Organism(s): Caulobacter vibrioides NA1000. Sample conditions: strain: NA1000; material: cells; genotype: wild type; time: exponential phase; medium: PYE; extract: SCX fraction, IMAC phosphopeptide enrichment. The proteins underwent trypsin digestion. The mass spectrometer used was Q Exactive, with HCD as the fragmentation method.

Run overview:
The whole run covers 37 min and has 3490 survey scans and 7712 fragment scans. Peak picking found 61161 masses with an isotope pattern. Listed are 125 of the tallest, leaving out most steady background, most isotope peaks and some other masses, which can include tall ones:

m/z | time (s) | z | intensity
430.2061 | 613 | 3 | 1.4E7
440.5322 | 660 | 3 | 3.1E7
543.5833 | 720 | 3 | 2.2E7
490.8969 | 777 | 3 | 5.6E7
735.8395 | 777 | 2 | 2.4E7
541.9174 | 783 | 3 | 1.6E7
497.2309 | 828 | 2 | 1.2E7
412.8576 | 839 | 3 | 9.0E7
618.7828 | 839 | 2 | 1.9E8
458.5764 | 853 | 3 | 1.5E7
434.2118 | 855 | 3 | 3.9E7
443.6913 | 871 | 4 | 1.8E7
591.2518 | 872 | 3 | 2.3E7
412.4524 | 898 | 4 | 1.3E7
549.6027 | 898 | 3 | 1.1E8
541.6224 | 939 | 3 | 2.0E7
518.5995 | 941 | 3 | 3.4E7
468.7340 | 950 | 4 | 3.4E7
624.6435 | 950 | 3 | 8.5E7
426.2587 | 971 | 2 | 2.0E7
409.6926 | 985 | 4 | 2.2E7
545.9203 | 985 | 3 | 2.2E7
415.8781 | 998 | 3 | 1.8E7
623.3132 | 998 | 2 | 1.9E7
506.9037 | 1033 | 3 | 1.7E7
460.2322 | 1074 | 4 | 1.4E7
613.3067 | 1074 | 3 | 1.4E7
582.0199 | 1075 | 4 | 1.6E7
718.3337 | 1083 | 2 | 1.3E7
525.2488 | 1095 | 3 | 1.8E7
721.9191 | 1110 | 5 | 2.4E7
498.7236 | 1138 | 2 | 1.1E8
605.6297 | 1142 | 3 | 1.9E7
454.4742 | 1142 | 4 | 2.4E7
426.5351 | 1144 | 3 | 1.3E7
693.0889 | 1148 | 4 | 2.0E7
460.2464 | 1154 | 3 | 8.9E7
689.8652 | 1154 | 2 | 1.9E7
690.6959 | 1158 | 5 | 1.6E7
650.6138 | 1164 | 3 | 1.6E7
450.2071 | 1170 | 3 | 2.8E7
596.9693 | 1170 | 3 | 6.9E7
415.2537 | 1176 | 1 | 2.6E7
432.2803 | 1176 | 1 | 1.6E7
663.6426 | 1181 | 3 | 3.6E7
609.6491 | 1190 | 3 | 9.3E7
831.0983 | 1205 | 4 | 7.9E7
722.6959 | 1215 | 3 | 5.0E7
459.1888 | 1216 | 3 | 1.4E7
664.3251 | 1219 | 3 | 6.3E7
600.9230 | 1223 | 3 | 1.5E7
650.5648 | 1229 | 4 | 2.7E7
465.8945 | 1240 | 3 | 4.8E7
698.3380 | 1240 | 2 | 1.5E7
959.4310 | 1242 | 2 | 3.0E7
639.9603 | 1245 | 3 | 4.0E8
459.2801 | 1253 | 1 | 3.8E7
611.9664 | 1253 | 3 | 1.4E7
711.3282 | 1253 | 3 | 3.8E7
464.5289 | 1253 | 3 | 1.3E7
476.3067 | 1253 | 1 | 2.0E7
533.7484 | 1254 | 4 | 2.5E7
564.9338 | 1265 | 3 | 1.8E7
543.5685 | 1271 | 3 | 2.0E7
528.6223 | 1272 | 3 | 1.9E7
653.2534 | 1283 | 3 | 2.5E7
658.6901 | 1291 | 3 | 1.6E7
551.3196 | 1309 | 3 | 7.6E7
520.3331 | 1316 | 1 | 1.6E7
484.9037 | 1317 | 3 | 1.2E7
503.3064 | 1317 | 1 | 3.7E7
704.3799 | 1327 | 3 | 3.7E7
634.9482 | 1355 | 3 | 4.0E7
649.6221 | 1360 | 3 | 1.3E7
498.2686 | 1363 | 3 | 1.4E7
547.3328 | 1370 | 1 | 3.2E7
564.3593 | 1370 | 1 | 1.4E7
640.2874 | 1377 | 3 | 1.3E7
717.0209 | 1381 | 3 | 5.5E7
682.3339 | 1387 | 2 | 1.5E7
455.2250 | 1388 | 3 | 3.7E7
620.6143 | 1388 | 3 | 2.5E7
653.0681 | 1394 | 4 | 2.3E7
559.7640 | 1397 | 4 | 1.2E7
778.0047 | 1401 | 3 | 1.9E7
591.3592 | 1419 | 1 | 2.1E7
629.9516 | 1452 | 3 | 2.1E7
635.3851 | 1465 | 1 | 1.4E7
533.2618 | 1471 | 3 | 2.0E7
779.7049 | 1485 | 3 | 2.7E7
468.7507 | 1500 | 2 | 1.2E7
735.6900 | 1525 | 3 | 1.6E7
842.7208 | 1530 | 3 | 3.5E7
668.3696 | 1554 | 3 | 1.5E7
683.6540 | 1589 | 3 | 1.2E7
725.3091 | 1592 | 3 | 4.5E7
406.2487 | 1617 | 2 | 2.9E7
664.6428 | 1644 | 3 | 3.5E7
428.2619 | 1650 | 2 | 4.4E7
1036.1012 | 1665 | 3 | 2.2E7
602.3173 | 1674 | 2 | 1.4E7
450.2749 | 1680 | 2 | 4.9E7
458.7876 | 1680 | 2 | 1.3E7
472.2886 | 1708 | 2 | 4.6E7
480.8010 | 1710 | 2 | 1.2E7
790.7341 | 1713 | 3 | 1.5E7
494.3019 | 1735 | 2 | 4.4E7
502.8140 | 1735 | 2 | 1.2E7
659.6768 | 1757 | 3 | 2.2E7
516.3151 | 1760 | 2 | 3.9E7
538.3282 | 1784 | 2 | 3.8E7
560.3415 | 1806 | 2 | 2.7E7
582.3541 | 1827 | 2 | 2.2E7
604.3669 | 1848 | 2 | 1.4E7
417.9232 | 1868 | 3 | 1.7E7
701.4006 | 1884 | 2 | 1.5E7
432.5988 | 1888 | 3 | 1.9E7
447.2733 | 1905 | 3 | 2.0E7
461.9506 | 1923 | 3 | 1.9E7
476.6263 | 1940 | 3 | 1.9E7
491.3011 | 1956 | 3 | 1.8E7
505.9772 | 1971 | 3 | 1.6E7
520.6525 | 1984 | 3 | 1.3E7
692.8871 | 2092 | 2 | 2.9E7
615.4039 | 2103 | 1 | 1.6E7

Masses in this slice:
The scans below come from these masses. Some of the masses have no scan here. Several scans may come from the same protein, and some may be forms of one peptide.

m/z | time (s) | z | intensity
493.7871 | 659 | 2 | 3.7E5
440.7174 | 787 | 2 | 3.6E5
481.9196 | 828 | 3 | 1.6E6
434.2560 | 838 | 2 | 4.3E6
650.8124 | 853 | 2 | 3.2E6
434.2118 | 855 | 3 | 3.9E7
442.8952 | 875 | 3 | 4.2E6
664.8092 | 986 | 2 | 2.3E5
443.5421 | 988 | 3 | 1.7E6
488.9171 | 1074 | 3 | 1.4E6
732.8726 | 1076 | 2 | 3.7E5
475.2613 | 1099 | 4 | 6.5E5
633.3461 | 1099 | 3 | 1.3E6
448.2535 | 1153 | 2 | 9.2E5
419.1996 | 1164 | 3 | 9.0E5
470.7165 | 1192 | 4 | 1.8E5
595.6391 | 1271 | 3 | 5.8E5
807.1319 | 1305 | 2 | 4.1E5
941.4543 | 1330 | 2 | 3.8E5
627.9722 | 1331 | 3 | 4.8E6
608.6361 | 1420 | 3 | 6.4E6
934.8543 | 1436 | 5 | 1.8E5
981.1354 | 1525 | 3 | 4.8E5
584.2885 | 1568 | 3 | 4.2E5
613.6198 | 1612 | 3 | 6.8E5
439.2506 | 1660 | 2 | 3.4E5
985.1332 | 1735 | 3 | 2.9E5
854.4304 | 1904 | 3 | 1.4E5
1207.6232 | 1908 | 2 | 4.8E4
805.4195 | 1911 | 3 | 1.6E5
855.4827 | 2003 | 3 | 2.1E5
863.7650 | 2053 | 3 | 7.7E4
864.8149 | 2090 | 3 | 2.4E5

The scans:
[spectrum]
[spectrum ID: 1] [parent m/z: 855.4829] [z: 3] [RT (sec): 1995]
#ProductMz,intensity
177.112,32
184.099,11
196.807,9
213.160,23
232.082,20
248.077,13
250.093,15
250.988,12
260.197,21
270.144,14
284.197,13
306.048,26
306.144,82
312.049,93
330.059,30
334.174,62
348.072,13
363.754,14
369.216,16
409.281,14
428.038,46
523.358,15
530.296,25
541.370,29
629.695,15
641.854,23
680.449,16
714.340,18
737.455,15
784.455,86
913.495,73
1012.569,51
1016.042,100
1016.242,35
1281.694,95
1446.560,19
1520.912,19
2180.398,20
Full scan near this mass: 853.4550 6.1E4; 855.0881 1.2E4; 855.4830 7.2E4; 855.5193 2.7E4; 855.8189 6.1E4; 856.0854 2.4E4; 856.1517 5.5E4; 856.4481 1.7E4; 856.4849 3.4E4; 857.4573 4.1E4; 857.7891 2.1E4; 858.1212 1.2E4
Matched peaks: 260.197 (y2), 270.144 (internal-APT), 284.197 (internal-VLA), 306.144 (b3), 541.370 (y5), 784.455 (y8), 913.495 (y9), 1012.569 (y10), 1281.694 (y13)
Candidate: SAFVGSGPLLVLAAPTAVEGGEPAILK
Confidence: high
Not ruled out: -
Protein: Peptidase, M16 family (CCNA_02721, A0A0H3CCX1)

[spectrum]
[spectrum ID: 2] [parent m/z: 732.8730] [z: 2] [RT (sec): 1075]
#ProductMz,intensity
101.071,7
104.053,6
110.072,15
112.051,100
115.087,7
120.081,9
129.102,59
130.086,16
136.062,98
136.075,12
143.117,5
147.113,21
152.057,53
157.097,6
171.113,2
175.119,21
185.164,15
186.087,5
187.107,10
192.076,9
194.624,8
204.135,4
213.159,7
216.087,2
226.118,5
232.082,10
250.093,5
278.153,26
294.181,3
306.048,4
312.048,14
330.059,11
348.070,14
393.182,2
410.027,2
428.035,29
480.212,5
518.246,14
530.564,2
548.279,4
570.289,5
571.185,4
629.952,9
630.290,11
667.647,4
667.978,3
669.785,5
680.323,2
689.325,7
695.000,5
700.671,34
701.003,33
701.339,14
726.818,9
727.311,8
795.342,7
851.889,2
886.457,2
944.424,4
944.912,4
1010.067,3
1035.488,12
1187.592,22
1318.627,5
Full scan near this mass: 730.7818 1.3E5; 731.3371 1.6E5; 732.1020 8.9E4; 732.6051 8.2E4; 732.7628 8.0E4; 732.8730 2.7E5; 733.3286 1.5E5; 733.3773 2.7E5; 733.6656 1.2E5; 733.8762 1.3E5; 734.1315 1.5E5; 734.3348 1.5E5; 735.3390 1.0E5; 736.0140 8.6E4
Matched peaks: 104.053 (immonium M), 129.102 (y1-H2O), 130.086 (y1-NH3), 147.113 (y1), 278.153 (y2), 393.182 (y3), 480.212 (y4), 680.323 (y6), 886.457 (b8), 1187.592 (b11), 1318.627 (b12)
Candidate: LREELSGTVSDMK
Confidence: high
Not ruled out: -
Protein: DNA-directed RNA polymerase subunit beta' (rpoC, Q9AAU1)

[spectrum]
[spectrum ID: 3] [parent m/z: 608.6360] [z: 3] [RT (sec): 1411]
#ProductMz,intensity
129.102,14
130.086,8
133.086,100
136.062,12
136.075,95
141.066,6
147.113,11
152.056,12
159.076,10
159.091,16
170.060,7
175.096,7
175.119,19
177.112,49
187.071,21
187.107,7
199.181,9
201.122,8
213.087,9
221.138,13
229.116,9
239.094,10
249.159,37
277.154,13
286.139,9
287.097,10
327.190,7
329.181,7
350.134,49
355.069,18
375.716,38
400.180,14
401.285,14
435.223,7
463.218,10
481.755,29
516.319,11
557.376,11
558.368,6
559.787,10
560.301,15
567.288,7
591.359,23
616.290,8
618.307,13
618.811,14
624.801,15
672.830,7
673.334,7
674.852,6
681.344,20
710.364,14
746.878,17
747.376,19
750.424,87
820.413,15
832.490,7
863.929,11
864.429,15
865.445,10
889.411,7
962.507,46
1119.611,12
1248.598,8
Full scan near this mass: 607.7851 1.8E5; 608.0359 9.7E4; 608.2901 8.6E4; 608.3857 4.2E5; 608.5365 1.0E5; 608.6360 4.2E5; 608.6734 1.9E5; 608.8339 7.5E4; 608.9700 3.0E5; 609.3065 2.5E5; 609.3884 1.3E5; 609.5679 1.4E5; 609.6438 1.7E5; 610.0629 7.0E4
Matched peaks: 136.075 (immonium Y), 159.076 (a2), 175.119 (y1), 187.071 (b2), 201.122 (internal-ID-CO), 213.087 (internal-PD), 229.116 (internal-ID), 249.159 (internal-YI-CO), 277.154 (internal-YI), 286.139 (internal-IDG), 287.097 (internal-DGN), 327.190 (y5²⁺), 350.134 (b3), 375.716 (y6²⁺), 400.180 (internal-IDGN), 401.285 (y3), 435.223 (a4), 463.218 (b4), 481.755 (y8²⁺), 516.319 (y4), 567.288 (y10²⁺), 616.290 (y11-NH3²⁺), 624.801 (y11²⁺), 672.830 (y12-NH3²⁺), 673.334 (y12-NH3²⁺ 13C), 681.344 (y12²⁺), 750.424 (y6), 865.445 (y7), 962.507 (y8), 1248.598 (y11)
Candidate: GEYIIDGNPDPHDILR
Confidence: very high
Not ruled out: -
Protein: DNA-directed RNA polymerase subunit beta' (rpoC, Q9AAU1)

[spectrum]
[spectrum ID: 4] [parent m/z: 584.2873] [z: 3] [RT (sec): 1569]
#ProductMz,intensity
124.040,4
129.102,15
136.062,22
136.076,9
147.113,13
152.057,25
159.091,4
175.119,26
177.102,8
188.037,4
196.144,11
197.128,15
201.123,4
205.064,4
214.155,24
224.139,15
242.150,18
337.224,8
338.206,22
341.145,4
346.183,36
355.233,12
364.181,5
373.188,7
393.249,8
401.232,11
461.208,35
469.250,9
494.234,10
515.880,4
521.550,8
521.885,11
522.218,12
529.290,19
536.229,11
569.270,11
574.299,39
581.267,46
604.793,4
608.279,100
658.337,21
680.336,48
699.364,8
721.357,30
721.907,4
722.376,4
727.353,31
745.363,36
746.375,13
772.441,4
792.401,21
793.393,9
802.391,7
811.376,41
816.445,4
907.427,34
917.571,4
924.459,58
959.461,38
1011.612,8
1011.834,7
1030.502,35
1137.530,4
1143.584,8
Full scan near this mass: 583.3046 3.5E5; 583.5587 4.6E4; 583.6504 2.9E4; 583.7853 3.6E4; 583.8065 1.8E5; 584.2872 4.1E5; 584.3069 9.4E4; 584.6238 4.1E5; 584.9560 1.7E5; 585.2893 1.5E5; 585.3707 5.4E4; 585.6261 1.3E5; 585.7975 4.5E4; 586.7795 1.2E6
Matched peaks: 175.119 (y1), 201.123 (b3²⁺), 214.155 (internal-LQ-CO), 242.150 (internal-LQ), 346.183 (y3), 364.181 (b6-H2O²⁺), 373.188 (b6²⁺), 401.232 (b3), 461.208 (y4), 529.290 (b4), 608.279 (y5), 658.337 (b5), 721.357 (y6), 727.353 (b6-H2O), 745.363 (b6), 792.401 (y7), 907.427 (y8), 959.461 (b8), 1030.502 (b9), 1143.584 (b10)
Candidate: RMLQESVDALFDNGR
Confidence: very high
Not ruled out: -
Protein: DNA-directed RNA polymerase subunit beta' (rpoC, Q9AAU1)

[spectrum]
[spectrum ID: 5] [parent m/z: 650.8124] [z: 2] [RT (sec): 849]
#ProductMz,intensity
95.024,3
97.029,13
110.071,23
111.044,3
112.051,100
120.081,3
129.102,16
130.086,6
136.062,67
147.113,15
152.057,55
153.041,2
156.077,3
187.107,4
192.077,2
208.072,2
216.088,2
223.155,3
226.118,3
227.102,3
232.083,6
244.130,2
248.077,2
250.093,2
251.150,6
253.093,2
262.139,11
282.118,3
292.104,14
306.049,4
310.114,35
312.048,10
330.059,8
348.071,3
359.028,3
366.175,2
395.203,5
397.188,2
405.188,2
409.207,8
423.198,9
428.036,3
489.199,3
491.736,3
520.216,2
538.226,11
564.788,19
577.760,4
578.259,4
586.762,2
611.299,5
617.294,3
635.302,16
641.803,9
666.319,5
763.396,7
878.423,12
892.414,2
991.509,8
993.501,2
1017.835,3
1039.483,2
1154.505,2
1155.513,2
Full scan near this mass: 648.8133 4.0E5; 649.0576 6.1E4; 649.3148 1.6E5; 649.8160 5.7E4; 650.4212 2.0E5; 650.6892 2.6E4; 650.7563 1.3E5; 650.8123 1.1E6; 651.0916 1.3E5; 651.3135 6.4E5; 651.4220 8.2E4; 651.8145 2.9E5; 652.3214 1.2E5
Matched peaks: 110.071 (immonium H), 120.081 (immonium F), 129.102 (y1-H2O), 130.086 (y1-NH3), 147.113 (y1), 244.130 (y2-H2O), 262.139 (y2), 282.118 (a3), 292.104 (b3-H2O), 310.114 (b3), 366.175 (internal-DHL), 395.203 (a4), 405.188 (b4-H2O), 409.207 (y3), 423.198 (b4), 489.199 (internal-PEFD), 520.216 (b5-H2O), 538.226 (b5), 564.788 (y9²⁺), 577.760 (b10²⁺), 578.259 (b10²⁺ 13C), 617.294 (y5-H2O), 635.302 (y5), 641.803 (prec-H2O²⁺), 666.319 (b6), 763.396 (y6), 878.423 (y7), 892.414 (b8), 991.509 (y8), 1039.483 (b9), 1154.505 (b10), 1155.513 (b10 13C)
Candidate: GDHLDKPEFDK
Confidence: very high
Not ruled out: -
Protein: DNA-directed RNA polymerase subunit beta' (rpoC, Q9AAU1)

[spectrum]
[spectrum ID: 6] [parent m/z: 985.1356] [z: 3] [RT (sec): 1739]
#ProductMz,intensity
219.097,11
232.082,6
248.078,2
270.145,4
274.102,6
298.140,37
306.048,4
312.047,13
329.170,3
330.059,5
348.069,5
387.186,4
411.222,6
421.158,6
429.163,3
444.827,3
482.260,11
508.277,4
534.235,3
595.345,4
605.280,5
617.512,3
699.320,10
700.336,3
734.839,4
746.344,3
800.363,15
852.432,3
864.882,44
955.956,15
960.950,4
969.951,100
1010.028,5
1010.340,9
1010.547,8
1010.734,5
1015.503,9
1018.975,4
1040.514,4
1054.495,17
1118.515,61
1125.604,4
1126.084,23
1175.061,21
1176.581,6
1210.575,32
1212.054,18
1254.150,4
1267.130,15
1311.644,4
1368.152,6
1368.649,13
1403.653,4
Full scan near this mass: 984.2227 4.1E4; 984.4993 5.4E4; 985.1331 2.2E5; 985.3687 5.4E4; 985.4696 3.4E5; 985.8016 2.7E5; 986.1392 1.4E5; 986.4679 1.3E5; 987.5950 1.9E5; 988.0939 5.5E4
Matched peaks: no assignments
Candidate: no reliable match

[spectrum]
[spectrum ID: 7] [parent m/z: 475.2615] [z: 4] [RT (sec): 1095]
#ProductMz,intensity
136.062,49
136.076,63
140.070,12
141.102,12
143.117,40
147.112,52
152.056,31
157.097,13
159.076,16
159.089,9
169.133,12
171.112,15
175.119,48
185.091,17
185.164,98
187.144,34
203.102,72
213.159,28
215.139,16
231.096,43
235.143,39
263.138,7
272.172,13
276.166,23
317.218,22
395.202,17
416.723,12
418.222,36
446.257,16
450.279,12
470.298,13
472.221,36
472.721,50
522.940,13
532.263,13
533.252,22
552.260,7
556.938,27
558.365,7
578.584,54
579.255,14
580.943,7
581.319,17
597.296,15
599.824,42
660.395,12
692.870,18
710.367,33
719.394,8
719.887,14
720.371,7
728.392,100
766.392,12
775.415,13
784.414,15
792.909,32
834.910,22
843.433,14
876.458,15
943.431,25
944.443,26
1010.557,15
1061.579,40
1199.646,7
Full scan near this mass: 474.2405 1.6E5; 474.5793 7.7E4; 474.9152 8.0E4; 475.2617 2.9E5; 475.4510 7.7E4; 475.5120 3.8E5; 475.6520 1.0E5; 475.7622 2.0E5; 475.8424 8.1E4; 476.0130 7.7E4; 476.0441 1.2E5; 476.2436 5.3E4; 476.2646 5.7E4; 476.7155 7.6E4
Matched peaks: 147.112 (y1), 185.164 (a2), 213.159 (b2), 317.218 (y3), 395.202 (internal-ASVH), 446.257 (y4), 599.824 (y11²⁺), 660.395 (y6), 692.870 (y13²⁺), 719.394 (y14-H2O²⁺), 719.887 (y14-NH3²⁺), 728.392 (y14²⁺), 775.415 (y7), 792.909 (y15²⁺), 834.910 (y16-NH3²⁺), 843.433 (y16²⁺), 876.458 (y8), 1061.579 (y10)
Candidate: VLTEASVHGKTDTLEGLK
Confidence: very high
Not ruled out: -
Protein: DNA-directed RNA polymerase subunit beta' (rpoC, Q9AAU1)

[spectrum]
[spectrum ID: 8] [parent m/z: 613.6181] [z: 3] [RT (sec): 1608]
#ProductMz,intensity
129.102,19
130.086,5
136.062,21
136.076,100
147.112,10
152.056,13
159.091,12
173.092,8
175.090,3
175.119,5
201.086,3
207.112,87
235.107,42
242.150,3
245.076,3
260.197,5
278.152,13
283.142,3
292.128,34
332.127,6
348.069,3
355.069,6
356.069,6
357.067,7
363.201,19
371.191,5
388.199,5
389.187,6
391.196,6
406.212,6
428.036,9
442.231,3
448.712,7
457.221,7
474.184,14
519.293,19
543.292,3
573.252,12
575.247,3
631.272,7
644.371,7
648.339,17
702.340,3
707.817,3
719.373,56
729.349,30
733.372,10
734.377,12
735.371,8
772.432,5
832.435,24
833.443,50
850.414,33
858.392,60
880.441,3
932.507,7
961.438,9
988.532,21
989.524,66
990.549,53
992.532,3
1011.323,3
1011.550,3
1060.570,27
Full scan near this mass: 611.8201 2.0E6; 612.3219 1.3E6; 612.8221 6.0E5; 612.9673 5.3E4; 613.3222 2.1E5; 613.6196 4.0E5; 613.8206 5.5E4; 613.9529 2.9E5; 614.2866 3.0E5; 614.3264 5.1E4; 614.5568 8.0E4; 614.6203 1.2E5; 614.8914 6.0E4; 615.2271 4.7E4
Matched peaks: 129.102 (y1-H2O), 130.086 (y1-NH3), 147.112 (y1), 173.092 (b2), 278.152 (y2), 332.127 (internal-MAE), 371.191 (internal-ELQ), 388.199 (y3-H2O), 389.187 (y3-NH3), 406.212 (y3), 442.231 (internal-AELQ), 519.293 (y4), 543.292 (b5), 648.339 (y5), 702.340 (y6-NH3), 719.373 (y6), 729.349 (b7), 850.414 (y7), 858.392 (b8)
Candidate: ATDRVADEMMAELQMK
Confidence: very high
Not ruled out: -
Protein: DNA-directed RNA polymerase subunit beta' (rpoC, Q9AAU1)

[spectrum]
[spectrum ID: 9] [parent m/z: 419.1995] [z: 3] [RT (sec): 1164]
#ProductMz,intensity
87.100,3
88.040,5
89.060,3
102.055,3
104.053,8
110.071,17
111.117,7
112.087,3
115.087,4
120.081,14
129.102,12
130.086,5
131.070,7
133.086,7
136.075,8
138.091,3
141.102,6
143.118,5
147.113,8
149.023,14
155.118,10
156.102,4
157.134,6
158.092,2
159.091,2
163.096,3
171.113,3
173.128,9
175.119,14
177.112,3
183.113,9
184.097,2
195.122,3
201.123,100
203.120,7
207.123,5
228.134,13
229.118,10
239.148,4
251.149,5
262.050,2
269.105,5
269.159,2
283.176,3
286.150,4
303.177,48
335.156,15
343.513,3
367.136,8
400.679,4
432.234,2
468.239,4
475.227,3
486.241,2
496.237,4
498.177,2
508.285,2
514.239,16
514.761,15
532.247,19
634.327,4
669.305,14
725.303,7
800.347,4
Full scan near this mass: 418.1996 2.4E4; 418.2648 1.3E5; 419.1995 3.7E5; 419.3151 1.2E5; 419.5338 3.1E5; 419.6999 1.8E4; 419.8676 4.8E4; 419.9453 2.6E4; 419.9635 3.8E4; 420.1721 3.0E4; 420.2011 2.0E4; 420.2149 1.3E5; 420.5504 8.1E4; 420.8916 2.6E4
Matched peaks: 88.040 (a1), 104.053 (immonium M), 110.071 (immonium H), 112.087 (immonium R-NH3), 143.118 (internal-LG-CO), 158.092 (y1-NH3), 171.113 (internal-LG), 175.119 (y1), 201.123 (a2), 228.134 (internal-LGG), 229.118 (b2), 269.105 (internal-MH), 286.150 (y2-NH3), 303.177 (y2), 335.156 (y6²⁺), 367.136 (internal-HGGD), 400.679 (y7²⁺), 475.227 (y4), 514.239 (y10²⁺), 532.247 (y5), 669.305 (y6), 800.347 (y7)
Candidate: DLGGLMHGGDQR
Confidence: very high
Not ruled out: -
Protein: Peptidase, M16 family (CCNA_02721, A0A0H3CCX1)

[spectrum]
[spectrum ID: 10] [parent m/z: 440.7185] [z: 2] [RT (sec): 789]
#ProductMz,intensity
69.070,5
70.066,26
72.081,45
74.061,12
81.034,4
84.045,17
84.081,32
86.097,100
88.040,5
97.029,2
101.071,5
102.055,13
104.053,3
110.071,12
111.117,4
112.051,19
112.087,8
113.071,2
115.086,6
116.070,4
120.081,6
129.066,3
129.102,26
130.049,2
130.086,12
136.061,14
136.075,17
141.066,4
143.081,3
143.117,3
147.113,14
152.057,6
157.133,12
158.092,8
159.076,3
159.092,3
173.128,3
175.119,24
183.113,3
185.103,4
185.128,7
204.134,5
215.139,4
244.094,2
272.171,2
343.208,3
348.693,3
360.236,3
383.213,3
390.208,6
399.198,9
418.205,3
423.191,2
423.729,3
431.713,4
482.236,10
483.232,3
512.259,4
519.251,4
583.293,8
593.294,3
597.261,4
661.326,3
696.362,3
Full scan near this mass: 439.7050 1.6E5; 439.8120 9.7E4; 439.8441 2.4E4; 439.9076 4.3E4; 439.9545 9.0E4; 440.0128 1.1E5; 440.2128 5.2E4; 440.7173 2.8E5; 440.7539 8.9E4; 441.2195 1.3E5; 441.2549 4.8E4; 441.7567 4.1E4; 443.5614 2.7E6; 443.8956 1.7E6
Matched peaks: 72.081 (immonium V), 88.040 (immonium D), 112.087 (immonium R-NH3), 136.075 (immonium Y), 158.092 (y1-NH3), 175.119 (y1), 185.103 (b1), 399.198 (b3), 431.713 (prec-H2O²⁺), 482.236 (y4), 597.261 (y5)
Candidate: [+27.9949]-RVDYSGR
Confidence: very low
Not ruled out: -
Protein: DNA-directed RNA polymerase subunit beta' (rpoC, Q9AAU1), if the peptide is right

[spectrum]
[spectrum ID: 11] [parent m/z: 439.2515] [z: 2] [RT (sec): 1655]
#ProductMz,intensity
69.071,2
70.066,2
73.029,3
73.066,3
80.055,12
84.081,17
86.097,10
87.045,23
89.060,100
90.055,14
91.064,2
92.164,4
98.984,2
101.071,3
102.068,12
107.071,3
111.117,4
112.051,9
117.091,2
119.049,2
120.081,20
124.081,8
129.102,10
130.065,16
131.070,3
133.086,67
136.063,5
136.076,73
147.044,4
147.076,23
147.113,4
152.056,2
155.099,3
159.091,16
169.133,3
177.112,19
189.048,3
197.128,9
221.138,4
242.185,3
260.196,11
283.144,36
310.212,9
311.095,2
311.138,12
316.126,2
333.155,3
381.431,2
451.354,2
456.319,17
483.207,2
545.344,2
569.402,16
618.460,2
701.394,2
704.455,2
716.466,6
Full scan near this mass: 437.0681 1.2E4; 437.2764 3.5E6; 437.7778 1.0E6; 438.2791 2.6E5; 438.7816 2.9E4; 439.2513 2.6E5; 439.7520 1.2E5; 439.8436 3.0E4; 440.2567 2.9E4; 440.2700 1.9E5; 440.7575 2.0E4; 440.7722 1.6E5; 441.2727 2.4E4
Matched peaks: 84.081 (immonium K-NH3), 86.097 (immonium L/I), 90.055 (y1), 120.081 (immonium F), 147.076 (y2), 159.091 (immonium W), 242.185 (b2), 333.155 (y3), 545.344 (b5)
Candidate: KLVGFWGA
Confidence: high
Not ruled out: -
Protein: Tryptophan--tRNA ligase (trpS, Q9AC05)

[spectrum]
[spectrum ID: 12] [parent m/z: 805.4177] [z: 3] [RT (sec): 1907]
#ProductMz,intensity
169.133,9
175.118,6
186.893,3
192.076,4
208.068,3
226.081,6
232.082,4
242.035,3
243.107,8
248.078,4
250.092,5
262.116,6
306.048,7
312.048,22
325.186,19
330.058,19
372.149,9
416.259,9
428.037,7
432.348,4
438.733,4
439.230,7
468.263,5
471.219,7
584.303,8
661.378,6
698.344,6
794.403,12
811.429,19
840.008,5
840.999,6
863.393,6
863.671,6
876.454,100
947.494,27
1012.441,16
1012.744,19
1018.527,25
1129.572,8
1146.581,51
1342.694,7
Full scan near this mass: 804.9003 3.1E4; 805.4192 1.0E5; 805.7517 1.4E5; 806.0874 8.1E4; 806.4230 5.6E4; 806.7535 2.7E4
Matched peaks: 175.118 (y1), 226.081 (b2-NH3), 243.107 (b2), 262.116 (internal-FN), 325.186 (internal-PVQ), 372.149 (b3), 416.259 (y3), 438.733 (y7²⁺), 439.230 (internal-NPVQ), 471.219 (b4), 584.303 (b5), 698.344 (b6), 794.403 (b7-NH3), 811.429 (b7), 876.454 (y7), 947.494 (y8), 1018.527 (y9), 1129.572 (y10-NH3), 1146.581 (y10), 1342.694 (y12)
Candidate: NQEVLNIFNPVQAAPTFDQIR
Confidence: very high
Not ruled out: -
Protein: DNA-directed RNA polymerase subunit beta' (rpoC, Q9AAU1)

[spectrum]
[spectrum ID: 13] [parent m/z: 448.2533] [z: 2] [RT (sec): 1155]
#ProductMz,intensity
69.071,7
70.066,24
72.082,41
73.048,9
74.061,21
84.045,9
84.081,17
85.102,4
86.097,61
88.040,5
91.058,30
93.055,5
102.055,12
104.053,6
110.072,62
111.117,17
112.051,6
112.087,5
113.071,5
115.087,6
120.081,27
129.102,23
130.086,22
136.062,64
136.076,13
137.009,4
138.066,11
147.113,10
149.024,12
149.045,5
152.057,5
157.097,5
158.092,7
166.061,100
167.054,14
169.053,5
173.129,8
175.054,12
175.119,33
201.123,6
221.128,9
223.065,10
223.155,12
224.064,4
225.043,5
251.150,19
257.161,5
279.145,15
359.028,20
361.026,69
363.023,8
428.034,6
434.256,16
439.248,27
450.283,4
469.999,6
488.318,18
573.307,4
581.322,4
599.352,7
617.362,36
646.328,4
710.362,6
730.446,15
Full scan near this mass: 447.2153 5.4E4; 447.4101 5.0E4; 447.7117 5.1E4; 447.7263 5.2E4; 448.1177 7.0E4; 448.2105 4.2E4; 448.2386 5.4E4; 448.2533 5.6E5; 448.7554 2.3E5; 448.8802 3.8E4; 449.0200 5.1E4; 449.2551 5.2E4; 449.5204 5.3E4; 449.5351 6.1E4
Matched peaks: 72.082 (immonium V), 74.061 (immonium T), 84.045 (immonium E-H2O), 86.097 (immonium L/I), 102.055 (immonium E), 110.072 (immonium H), 112.087 (immonium R-NH3), 138.066 (a1), 158.092 (y1-NH3), 166.061 (b1), 175.119 (y1), 251.150 (a2), 257.161 (y2-NH3), 279.145 (b2), 439.248 (prec-H2O²⁺), 488.318 (y4), 599.352 (y5-H2O), 617.362 (y5), 730.446 (y6)
Candidate: [+27.9949]-HIETIVR
Confidence: high
Not ruled out: -
Protein: DNA-directed RNA polymerase subunit beta' (rpoC, Q9AAU1)

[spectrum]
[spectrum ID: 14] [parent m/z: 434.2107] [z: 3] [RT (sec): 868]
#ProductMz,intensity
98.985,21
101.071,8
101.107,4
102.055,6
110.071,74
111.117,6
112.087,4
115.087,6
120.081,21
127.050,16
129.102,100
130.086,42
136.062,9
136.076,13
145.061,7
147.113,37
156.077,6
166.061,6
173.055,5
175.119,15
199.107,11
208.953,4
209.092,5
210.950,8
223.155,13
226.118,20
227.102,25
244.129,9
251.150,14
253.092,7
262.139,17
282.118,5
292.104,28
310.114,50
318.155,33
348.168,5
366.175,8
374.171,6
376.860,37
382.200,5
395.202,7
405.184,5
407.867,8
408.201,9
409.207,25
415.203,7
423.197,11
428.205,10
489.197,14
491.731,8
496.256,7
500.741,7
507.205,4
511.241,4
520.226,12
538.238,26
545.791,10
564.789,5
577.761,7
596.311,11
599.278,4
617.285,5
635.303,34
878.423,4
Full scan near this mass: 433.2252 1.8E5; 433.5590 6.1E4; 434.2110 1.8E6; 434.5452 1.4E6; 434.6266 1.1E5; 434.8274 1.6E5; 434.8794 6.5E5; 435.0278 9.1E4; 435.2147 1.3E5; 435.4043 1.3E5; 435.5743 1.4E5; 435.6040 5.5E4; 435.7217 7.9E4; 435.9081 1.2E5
Same neutral mass as scan 5, in a different charge state and at about the same time. Shared peaks include that scan's b4, b10²⁺, y1, y2, y3, y5, y7 and y9²⁺.
Matched peaks: 101.107 (immonium K), 102.055 (immonium E), 110.071 (immonium H), 120.081 (immonium F), 129.102 (y1-H2O), 130.086 (y1-NH3), 145.061 (a2), 147.113 (y1), 173.055 (b2), 199.107 (internal-PE-CO), 209.092 (internal-PE-H2O), 223.155 (internal-HL-CO), 227.102 (internal-PE), 244.129 (y2-H2O), 251.150 (internal-HL), 253.092 (internal-DH), 262.139 (y2), 282.118 (a3), 292.104 (b3-H2O), 310.114 (b3), 318.155 (y5²⁺), 366.175 (internal-DHL), 374.171 (internal-PEF), 376.860 (y9³⁺), 382.200 (y6²⁺), 395.202 (a4), 405.184 (b4-H2O), 409.207 (y3), 415.203 (y10³⁺), 423.197 (b4), 428.205 (prec-H2O³⁺), 489.197 (internal-PEFD), 496.256 (y8²⁺), 511.241 (b9-H2O²⁺), 564.789 (y9²⁺), 577.761 (b10²⁺), 635.303 (y5), 878.423 (y7)
Candidate: GDHLDKPEFDK
Confidence: very high
Not ruled out: -
Protein: DNA-directed RNA polymerase subunit beta' (rpoC, Q9AAU1)

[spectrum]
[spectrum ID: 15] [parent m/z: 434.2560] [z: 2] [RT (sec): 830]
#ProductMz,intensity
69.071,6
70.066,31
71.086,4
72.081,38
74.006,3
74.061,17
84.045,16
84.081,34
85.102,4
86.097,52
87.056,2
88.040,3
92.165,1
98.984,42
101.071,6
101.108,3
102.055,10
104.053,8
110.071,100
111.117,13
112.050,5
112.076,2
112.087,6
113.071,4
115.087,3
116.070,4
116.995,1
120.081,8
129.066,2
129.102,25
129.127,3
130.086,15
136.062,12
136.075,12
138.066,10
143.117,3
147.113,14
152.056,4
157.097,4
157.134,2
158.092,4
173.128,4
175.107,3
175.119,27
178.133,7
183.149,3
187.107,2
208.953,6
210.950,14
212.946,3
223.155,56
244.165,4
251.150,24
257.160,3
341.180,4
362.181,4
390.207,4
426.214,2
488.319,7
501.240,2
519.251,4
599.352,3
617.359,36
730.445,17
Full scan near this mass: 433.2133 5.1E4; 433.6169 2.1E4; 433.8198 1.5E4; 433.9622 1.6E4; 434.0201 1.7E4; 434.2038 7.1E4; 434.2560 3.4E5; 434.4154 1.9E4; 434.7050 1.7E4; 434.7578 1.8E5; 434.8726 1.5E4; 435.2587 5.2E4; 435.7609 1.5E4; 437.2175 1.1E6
Compared with scan 13, the neutral mass is about 27.99 Da lighter. Shared peaks include that scan's y1, y4, y5 and y6. Moved by the same mass: that scan's b2 to 251.150.
Matched peaks: 72.081 (immonium V), 74.061 (immonium T), 84.045 (immonium E-H2O), 86.097 (immonium L/I), 102.055 (immonium E), 110.071 (immonium H), 112.087 (immonium R-NH3), 158.092 (y1-NH3), 175.119 (y1), 223.155 (a2), 251.150 (b2), 257.160 (y2-NH3), 362.181 (b3-H2O), 488.319 (y4), 599.352 (y5-H2O), 617.359 (y5), 730.445 (y6)
Candidate: HIETIVR
Confidence: high
Not ruled out: -
Protein: DNA-directed RNA polymerase subunit beta' (rpoC, Q9AAU1)

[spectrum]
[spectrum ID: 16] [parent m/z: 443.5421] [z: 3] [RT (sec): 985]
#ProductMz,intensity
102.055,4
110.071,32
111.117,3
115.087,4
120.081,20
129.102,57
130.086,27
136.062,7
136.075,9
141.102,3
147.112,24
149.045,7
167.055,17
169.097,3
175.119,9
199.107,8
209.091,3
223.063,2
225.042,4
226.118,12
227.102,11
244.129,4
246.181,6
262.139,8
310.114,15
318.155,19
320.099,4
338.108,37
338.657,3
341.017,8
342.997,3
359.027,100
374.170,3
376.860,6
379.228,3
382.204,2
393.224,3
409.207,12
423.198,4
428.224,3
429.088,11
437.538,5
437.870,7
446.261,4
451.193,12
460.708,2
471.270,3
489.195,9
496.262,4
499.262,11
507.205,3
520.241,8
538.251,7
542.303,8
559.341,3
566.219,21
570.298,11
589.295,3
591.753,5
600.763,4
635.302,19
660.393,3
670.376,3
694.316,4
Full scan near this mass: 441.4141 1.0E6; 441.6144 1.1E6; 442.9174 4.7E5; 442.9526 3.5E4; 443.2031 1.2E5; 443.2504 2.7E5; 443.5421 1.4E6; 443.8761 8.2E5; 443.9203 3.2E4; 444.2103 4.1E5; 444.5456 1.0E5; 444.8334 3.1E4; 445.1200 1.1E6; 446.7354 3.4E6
Relative to scan 14, this peptide measures about 27.99 Da heavier. The peaks in common include that scan's y1, y2, y3, y5, y5²⁺, y6²⁺, y8²⁺ and y9³⁺. Shifted by that mass, divided by the ion's charge: that scan's b3 to 338.108, b4 to 451.193, b10²⁺ to 591.753.
Matched peaks: 102.055 (immonium E), 110.071 (immonium H), 120.081 (immonium F), 129.102 (y1-H2O), 130.086 (y1-NH3), 147.112 (y1), 199.107 (internal-PE-CO), 209.091 (internal-PE-H2O), 227.102 (internal-PE), 244.129 (y2-H2O), 262.139 (y2), 310.114 (a3), 318.155 (y5²⁺), 320.099 (b3-H2O), 338.108 (b3), 338.657 (b6-H2O²⁺), 374.170 (internal-PEF), 376.860 (y9³⁺), 382.204 (y6²⁺), 409.207 (y3), 423.198 (a4), 437.538 (prec-H2O³⁺), 437.870 (prec-NH3³⁺), 451.193 (b4), 460.708 (b8²⁺), 489.195 (internal-PEFD), 496.262 (y8²⁺), 520.241 (y4-H2O), 538.251 (y4), 566.219 (b5), 591.753 (b10²⁺), 635.302 (y5), 694.316 (b6)
Candidate: [+27.9949]-GDHLDKPEFDK
Confidence: high
Not ruled out: -
Protein: DNA-directed RNA polymerase subunit beta' (rpoC, Q9AAU1)

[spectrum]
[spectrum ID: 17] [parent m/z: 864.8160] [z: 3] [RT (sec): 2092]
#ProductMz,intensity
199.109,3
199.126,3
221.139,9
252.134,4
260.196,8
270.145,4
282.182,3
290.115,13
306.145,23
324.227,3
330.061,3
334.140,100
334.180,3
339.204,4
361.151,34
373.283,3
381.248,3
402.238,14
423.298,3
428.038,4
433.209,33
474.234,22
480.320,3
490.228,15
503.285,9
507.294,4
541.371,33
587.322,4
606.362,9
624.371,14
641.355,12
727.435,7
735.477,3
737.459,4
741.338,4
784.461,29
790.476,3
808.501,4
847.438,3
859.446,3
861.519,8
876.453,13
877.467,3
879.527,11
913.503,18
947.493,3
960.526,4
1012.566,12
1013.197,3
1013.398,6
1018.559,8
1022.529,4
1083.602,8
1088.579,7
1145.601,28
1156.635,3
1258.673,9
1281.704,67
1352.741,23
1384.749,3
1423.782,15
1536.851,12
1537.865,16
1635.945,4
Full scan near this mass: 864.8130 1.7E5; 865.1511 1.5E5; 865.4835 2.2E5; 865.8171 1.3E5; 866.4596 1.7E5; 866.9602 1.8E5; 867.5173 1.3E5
Compared with scan 1, the neutral mass is about 28.00 Da heavier. Shared peaks include scan 1's y2, y5, y8, y9, y10 and y13. Shifted by that mass: that scan's b3 to 334.140.
Matched peaks: 199.109 (internal-PT), 252.134 (internal-APT-H2O), 260.196 (y2), 270.145 (internal-APT), 282.182 (internal-PAI), 306.145 (a3), 324.227 (internal-PLL), 334.140 (b3), 373.283 (y3), 381.248 (internal-GPLL), 423.298 (internal-PLLV), 433.209 (b4), 490.228 (b5), 541.371 (y5), 641.355 (y13²⁺), 727.435 (y7), 784.461 (y8), 913.503 (y9), 1012.566 (y10), 1083.602 (y11), 1281.704 (y13), 1352.741 (y14), 1423.782 (y15), 1536.851 (y16), 1537.865 (y16 13C), 1635.945 (y17)
Candidate: [+27.9949]-SAFVGSGPLLVLAAPTAVEGGEPAILK
Confidence: high
Not ruled out: -
Protein: Peptidase, M16 family (CCNA_02721, A0A0H3CCX1)

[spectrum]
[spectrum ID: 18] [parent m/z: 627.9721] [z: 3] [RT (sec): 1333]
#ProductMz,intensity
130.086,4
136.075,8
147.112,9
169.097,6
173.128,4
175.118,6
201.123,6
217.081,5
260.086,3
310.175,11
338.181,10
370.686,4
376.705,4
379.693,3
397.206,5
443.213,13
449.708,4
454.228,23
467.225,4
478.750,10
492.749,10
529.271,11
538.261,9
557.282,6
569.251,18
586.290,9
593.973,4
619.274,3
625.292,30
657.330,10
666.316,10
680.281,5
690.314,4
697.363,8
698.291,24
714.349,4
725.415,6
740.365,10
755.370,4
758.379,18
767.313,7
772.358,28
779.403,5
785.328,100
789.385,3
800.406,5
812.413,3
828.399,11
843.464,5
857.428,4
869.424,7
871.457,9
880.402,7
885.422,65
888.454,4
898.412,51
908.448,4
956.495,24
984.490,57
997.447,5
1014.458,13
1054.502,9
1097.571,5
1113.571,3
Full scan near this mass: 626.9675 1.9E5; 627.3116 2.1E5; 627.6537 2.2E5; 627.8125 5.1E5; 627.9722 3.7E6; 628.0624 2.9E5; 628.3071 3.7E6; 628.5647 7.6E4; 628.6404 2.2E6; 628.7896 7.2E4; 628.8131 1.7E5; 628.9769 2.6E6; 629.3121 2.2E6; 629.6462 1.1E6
Matched peaks: 130.086 (y1-NH3), 136.075 (immonium Y), 147.112 (y1), 169.097 (internal-PA), 173.128 (internal-LS-CO), 201.123 (internal-LS), 217.081 (internal-SE), 260.086 (b3), 310.175 (y2), 397.206 (y3), 443.213 (b9²⁺), 449.708 (y8²⁺), 454.228 (y4), 492.749 (b10²⁺), 529.271 (b5), 569.251 (y5), 657.330 (b13²⁺), 680.281 (y6-H2O), 697.363 (b7), 698.291 (y6), 755.370 (y14²⁺), 767.313 (y7-H2O), 785.328 (y7), 800.406 (a8), 828.399 (b8), 857.428 (a9), 869.424 (y16²⁺), 880.402 (y8-H2O), 885.422 (b9), 898.412 (y8), 956.495 (a10), 984.490 (b10), 1054.502 (y10), 1097.571 (b11)
Candidate: GSDLRPAMGVLSEDGSYK
Confidence: very high
Not ruled out: -
Protein: DNA-directed RNA polymerase subunit beta' (rpoC, Q9AAU1)

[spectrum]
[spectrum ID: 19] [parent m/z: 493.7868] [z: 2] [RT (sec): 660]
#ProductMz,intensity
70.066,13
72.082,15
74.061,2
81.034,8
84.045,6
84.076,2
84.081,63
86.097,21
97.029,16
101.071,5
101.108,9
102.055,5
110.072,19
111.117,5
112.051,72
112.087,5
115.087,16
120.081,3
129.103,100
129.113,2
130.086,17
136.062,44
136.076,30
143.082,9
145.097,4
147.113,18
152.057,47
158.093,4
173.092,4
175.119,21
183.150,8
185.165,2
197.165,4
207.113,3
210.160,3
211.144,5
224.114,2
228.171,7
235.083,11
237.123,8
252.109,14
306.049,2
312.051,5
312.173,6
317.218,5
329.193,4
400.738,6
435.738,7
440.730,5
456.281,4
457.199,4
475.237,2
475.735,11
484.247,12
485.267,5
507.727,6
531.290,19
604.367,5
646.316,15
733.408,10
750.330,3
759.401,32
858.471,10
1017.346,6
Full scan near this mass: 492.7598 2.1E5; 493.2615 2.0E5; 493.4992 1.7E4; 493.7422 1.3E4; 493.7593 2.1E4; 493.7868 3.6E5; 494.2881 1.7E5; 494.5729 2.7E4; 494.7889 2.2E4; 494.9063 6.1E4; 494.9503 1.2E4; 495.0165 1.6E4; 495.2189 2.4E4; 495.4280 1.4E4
Matched peaks: 70.066 (immonium P), 72.082 (immonium V), 74.061 (immonium T), 84.081 (immonium K-NH3), 86.097 (immonium L/I), 101.108 (a1), 112.087 (immonium R-NH3), 129.113 (immonium R), 158.093 (y1-NH3), 175.119 (y1), 207.113 (y4-NH3²⁺), 210.160 (b2-H2O), 211.144 (b2-NH3), 228.171 (b2), 329.193 (y3), 456.281 (b4), 531.290 (y5), 646.316 (y6), 759.401 (y7), 858.471 (y8)
Candidate: KVIDTTPGR
Confidence: very high
Not ruled out: -
Protein: DNA-directed RNA polymerase subunit beta' (rpoC, Q9AAU1)

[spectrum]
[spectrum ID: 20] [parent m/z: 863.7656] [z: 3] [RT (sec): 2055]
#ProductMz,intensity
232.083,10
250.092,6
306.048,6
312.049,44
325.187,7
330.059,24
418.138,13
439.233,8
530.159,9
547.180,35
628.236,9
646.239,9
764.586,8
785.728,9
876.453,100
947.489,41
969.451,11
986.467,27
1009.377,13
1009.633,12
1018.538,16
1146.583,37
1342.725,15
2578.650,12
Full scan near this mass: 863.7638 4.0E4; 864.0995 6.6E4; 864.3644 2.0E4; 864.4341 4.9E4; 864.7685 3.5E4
Matched peaks: 325.187 (internal-PVQ), 418.138 (b3), 530.159 (b4-NH3), 547.180 (b4), 628.236 (b5-H2O), 646.239 (b5), 876.453 (y7), 947.489 (y8), 969.451 (b8-NH3), 986.467 (b8), 1018.538 (y9), 1146.583 (y10), 1342.725 (y12)
Candidate: [+27.9949]-M[+15.9949]NQEVLNIFNPVQAAPTFDQIR
Confidence: very low
Not ruled out: -
Protein: DNA-directed RNA polymerase subunit beta' (rpoC, Q9AAU1), if the peptide is right

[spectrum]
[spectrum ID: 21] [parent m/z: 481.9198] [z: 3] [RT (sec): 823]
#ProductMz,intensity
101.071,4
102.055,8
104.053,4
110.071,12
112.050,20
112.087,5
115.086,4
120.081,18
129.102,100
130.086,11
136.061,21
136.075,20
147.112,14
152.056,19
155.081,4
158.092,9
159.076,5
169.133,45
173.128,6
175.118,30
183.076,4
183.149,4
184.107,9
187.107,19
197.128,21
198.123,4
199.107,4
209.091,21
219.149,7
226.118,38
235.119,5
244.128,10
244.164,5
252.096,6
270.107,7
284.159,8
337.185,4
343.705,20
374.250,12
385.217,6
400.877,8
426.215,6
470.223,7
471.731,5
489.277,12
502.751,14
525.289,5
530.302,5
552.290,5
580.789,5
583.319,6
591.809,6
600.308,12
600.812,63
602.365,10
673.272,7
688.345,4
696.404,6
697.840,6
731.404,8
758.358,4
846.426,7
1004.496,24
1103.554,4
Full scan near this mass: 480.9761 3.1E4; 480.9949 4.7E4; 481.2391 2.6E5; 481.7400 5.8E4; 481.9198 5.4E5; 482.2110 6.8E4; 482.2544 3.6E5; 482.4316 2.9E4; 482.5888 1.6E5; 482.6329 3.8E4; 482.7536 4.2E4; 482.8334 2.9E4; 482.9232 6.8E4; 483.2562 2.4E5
Matched peaks: 102.055 (immonium E), 112.087 (immonium R-NH3), 129.102 (y1-H2O), 130.086 (y1-NH3), 147.112 (y1), 226.118 (b2-H2O), 244.128 (b2), 284.159 (internal-PVS), 374.250 (y3), 385.217 (internal-LDR), 400.877 (y11³⁺), 470.223 (internal-PVSAD), 489.277 (y4), 502.751 (y9²⁺), 552.290 (y10²⁺), 591.809 (y11-H2O²⁺), 600.812 (y11²⁺), 602.365 (y5), 731.404 (y6), 846.426 (y7), 1004.496 (y9), 1103.554 (y10)
Candidate: DKPVSADELDRAK
Confidence: very high
Not ruled out: -
Protein: Peptidase, M16 family (CCNA_02721, A0A0H3CCX1)

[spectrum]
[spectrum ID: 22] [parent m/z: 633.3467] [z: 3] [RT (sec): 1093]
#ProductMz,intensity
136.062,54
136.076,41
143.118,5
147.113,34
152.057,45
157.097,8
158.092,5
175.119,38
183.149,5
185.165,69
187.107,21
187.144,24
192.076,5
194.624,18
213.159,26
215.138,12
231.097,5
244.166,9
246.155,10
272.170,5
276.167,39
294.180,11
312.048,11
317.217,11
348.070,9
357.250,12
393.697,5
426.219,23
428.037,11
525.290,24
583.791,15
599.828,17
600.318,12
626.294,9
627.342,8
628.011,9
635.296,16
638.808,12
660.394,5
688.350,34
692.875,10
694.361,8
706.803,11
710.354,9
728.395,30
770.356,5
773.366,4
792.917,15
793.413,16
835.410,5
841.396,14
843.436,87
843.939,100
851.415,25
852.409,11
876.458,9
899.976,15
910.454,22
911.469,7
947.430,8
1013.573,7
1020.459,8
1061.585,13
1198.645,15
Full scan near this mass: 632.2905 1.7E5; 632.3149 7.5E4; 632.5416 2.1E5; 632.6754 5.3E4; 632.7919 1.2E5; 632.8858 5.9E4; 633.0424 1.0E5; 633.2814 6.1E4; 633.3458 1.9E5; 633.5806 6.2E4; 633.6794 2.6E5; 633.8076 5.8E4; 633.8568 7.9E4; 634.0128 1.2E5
The same neutral mass as scan 7, in a different charge state and at about the same time. The peaks in common include that scan's y6, y8, y10, y11²⁺, y13²⁺, y14²⁺, y15²⁺ and y16²⁺.
Matched peaks: 147.113 (y1), 185.165 (a2), 213.159 (b2), 317.217 (y3), 599.828 (y11²⁺), 600.318 (y17³⁺), 627.342 (prec-H2O³⁺), 660.394 (y6), 692.875 (y13²⁺), 728.395 (y14²⁺), 792.917 (y15²⁺), 793.413 (y15²⁺ 13C), 843.436 (y16²⁺), 843.939 (y16²⁺ 13C), 876.458 (y8), 899.976 (y17²⁺), 1061.585 (y10), 1198.645 (y11)
Candidate: VLTEASVHGKTDTLEGLK
Confidence: very high
Not ruled out: -
Protein: DNA-directed RNA polymerase subunit beta' (rpoC, Q9AAU1)

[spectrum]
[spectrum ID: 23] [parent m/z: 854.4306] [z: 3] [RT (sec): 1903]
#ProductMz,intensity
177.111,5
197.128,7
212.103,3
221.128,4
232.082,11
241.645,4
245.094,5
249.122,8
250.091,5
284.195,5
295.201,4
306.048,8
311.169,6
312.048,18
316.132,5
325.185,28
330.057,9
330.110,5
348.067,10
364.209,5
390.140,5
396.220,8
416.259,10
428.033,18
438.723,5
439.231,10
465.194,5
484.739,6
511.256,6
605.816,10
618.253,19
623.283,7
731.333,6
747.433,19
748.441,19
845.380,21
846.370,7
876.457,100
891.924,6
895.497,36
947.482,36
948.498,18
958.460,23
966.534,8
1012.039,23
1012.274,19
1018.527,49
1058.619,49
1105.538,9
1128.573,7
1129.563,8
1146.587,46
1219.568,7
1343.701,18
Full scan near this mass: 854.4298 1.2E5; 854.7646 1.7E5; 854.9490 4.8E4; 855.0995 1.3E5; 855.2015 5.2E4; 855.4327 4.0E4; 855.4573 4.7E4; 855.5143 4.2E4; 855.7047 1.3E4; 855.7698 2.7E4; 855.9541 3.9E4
Against scan 12, this peptide measures about 147.04 Da heavier. Recurring here: that scan's y3, y7, y7²⁺, y8, y9 and y10. Moved by the same mass: that scan's b2 to 390.140 (b3 here), b4 to 618.253 (b5 here), b5 to 731.333 (b6 here), b6 to 845.380 (b7 here), b7 to 958.460 (b8 here).
Matched peaks: 197.128 (internal-PV), 212.103 (internal-NP), 221.128 (internal-TF-CO), 249.122 (internal-TF), 311.169 (internal-NPV), 325.185 (internal-PVQ), 390.140 (b3), 396.220 (internal-PVQA), 416.259 (y3), 438.723 (y7²⁺), 439.231 (internal-NPVQ), 618.253 (b5), 731.333 (b6), 845.380 (b7), 876.457 (y7), 947.482 (y8), 958.460 (b8), 1018.527 (y9), 1105.538 (b9), 1128.573 (y10-H2O), 1129.563 (y10-NH3), 1146.587 (y10), 1219.568 (b10)
Candidate: M[+15.9949]NQEVLNIFNPVQAAPTFDQIR
Confidence: very high
Not ruled out: -
Protein: DNA-directed RNA polymerase subunit beta' (rpoC, Q9AAU1)

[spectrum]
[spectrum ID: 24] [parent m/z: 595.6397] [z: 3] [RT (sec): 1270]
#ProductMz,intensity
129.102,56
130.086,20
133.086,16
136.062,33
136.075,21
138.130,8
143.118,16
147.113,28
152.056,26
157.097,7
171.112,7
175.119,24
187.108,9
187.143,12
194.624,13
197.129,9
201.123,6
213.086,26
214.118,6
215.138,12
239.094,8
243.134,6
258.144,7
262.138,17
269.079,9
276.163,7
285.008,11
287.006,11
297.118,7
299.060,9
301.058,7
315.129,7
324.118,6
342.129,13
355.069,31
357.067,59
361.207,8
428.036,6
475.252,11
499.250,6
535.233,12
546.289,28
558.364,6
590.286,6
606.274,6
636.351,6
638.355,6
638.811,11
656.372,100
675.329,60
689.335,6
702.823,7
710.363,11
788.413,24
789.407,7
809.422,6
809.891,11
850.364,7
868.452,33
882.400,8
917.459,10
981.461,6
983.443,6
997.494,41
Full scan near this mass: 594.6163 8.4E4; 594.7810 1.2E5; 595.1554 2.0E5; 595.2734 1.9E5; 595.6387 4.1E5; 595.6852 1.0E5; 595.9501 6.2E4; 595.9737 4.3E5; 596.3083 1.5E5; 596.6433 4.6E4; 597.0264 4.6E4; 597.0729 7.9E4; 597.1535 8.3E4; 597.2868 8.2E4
Matched peaks: 129.102 (y1-H2O), 130.086 (y1-NH3), 147.113 (y1), 262.138 (y2), 297.118 (internal-EAN-H2O), 315.129 (internal-EAN), 324.118 (internal-PDE-H2O), 342.129 (internal-PDE), 361.207 (y3), 475.252 (y4), 499.250 (b9²⁺), 546.289 (y5), 638.355 (b6-H2O), 656.372 (b6), 675.329 (y6), 788.413 (y7), 868.452 (b8), 917.459 (y8), 997.494 (b9)
Candidate: IRLTGDPDEIEANVDK
Confidence: very high
Not ruled out: -
Protein: Alkylphosphonate utilization operon protein PhnA (CCNA_03100, A0A0H3CBE6)

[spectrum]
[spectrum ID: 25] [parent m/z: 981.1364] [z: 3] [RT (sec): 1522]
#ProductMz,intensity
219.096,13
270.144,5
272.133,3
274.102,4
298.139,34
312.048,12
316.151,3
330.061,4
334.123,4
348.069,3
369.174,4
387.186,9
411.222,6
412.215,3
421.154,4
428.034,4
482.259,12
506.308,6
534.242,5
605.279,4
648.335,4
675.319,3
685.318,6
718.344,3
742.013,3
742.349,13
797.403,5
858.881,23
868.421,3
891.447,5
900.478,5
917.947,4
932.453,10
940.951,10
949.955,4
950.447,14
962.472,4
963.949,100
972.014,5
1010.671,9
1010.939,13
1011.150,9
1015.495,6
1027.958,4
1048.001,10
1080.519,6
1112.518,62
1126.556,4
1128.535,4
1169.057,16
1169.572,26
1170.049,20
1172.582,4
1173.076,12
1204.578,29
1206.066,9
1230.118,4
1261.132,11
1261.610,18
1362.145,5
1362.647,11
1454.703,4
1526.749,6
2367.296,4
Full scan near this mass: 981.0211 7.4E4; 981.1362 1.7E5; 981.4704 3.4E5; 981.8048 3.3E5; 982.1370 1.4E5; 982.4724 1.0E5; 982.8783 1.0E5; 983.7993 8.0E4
Matched peaks: 219.096 (y2), 272.133 (b2), 274.102 (internal-SDA), 298.139 (internal-PAE), 316.151 (internal-LSD), 334.123 (y3), 387.186 (internal-ALSD), 411.222 (internal-LPAE), 421.154 (y4), 482.259 (internal-PAEIA), 534.242 (y5), 605.279 (y6), 685.318 (b11²⁺), 858.881 (b14²⁺), 963.949 (b16²⁺), 1015.495 (y10), 1048.001 (b18²⁺), 1112.518 (b19²⁺), 1169.057 (b20²⁺), 1204.578 (b21²⁺), 1261.132 (b22²⁺), 1362.145 (b24²⁺), 1362.647 (b24²⁺ 13C)
Candidate: RDEQLAQQREDAM[+15.9949]EPLPAEIALSDAE
Confidence: high
Not ruled out: -
Protein: DNA-directed RNA polymerase subunit beta' (rpoC, Q9AAU1)

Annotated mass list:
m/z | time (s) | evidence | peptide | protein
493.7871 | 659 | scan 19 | KVIDTTPGR | rpoC
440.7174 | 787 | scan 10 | [+27.9949]-RVDYSGR (only a guess) | rpoC, if the peptide is right
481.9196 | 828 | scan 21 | DKPVSADELDRAK | Peptidase, M16 family (A0A0H3CCX1)
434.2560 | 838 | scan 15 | HIETIVR | rpoC
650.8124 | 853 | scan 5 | GDHLDKPEFDK | rpoC
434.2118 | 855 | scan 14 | GDHLDKPEFDK | rpoC
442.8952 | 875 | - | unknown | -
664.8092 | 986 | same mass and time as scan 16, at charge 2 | [+27.9949]-GDHLDKPEFDK | rpoC
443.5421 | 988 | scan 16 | [+27.9949]-GDHLDKPEFDK | rpoC
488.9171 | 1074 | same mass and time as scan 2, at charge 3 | LREELSGTVSDMK | rpoC
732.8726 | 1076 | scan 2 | LREELSGTVSDMK | rpoC
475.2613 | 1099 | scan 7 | VLTEASVHGKTDTLEGLK | rpoC
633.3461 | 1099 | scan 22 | VLTEASVHGKTDTLEGLK | rpoC
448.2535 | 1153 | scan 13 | [+27.9949]-HIETIVR | rpoC
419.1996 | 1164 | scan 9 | DLGGLMHGGDQR | Peptidase, M16 family (A0A0H3CCX1)
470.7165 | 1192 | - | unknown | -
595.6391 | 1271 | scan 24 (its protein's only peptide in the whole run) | IRLTGDPDEIEANVDK | Alkylphosphonate utilization operon protein PhnA (A0A0H3CBE6) (rests on one peptide)
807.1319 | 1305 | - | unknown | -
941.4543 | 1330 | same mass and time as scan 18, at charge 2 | GSDLRPAMGVLSEDGSYK | rpoC
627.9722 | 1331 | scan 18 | GSDLRPAMGVLSEDGSYK | rpoC
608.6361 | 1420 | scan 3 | GEYIIDGNPDPHDILR | rpoC
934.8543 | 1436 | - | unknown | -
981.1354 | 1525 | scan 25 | RDEQLAQQREDAM[+15.9949]EPLPAEIALSDAE | rpoC
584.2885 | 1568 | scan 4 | RMLQESVDALFDNGR | rpoC
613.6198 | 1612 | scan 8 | ATDRVADEMMAELQMK | rpoC
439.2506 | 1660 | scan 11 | KLVGFWGA | trpS
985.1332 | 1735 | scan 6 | unknown | -
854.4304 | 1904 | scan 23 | M[+15.9949]NQEVLNIFNPVQAAPTFDQIR | rpoC
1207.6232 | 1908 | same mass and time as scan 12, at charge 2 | NQEVLNIFNPVQAAPTFDQIR | rpoC
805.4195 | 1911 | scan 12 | NQEVLNIFNPVQAAPTFDQIR | rpoC
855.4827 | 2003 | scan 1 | SAFVGSGPLLVLAAPTAVEGGEPAILK | Peptidase, M16 family (A0A0H3CCX1)
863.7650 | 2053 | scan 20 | [+27.9949]-M[+15.9949]NQEVLNIFNPVQAAPTFDQIR (only a guess) | rpoC, if the peptide is right
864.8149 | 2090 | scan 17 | [+27.9949]-SAFVGSGPLLVLAAPTAVEGGEPAILK | Peptidase, M16 family (A0A0H3CCX1)

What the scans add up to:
- Scans 1, 9, 17 and 21: 3 peptides of Peptidase, M16 family (CCNA_02721, A0A0H3CCX1). These scans cover residues 489-515, 698-709 and 888-900 of its 976 residues.
- Scans 2, 3, 4, 5, 7, 8, 12, 13, 14, 15, 16, 18, 19, 22, 23 and 25: 12 peptides of DNA-directed RNA polymerase subunit beta' (rpoC, Q9AAU1). These scans cover residues 1-22, 203-215, 299-313, 566-574, 689-704, 1063-1080, 1203-1218, 1248-1254, 1273-1283, 1327-1344 and 1371-1396 of its 1396 residues. Scans 10 and 20 may belong here too.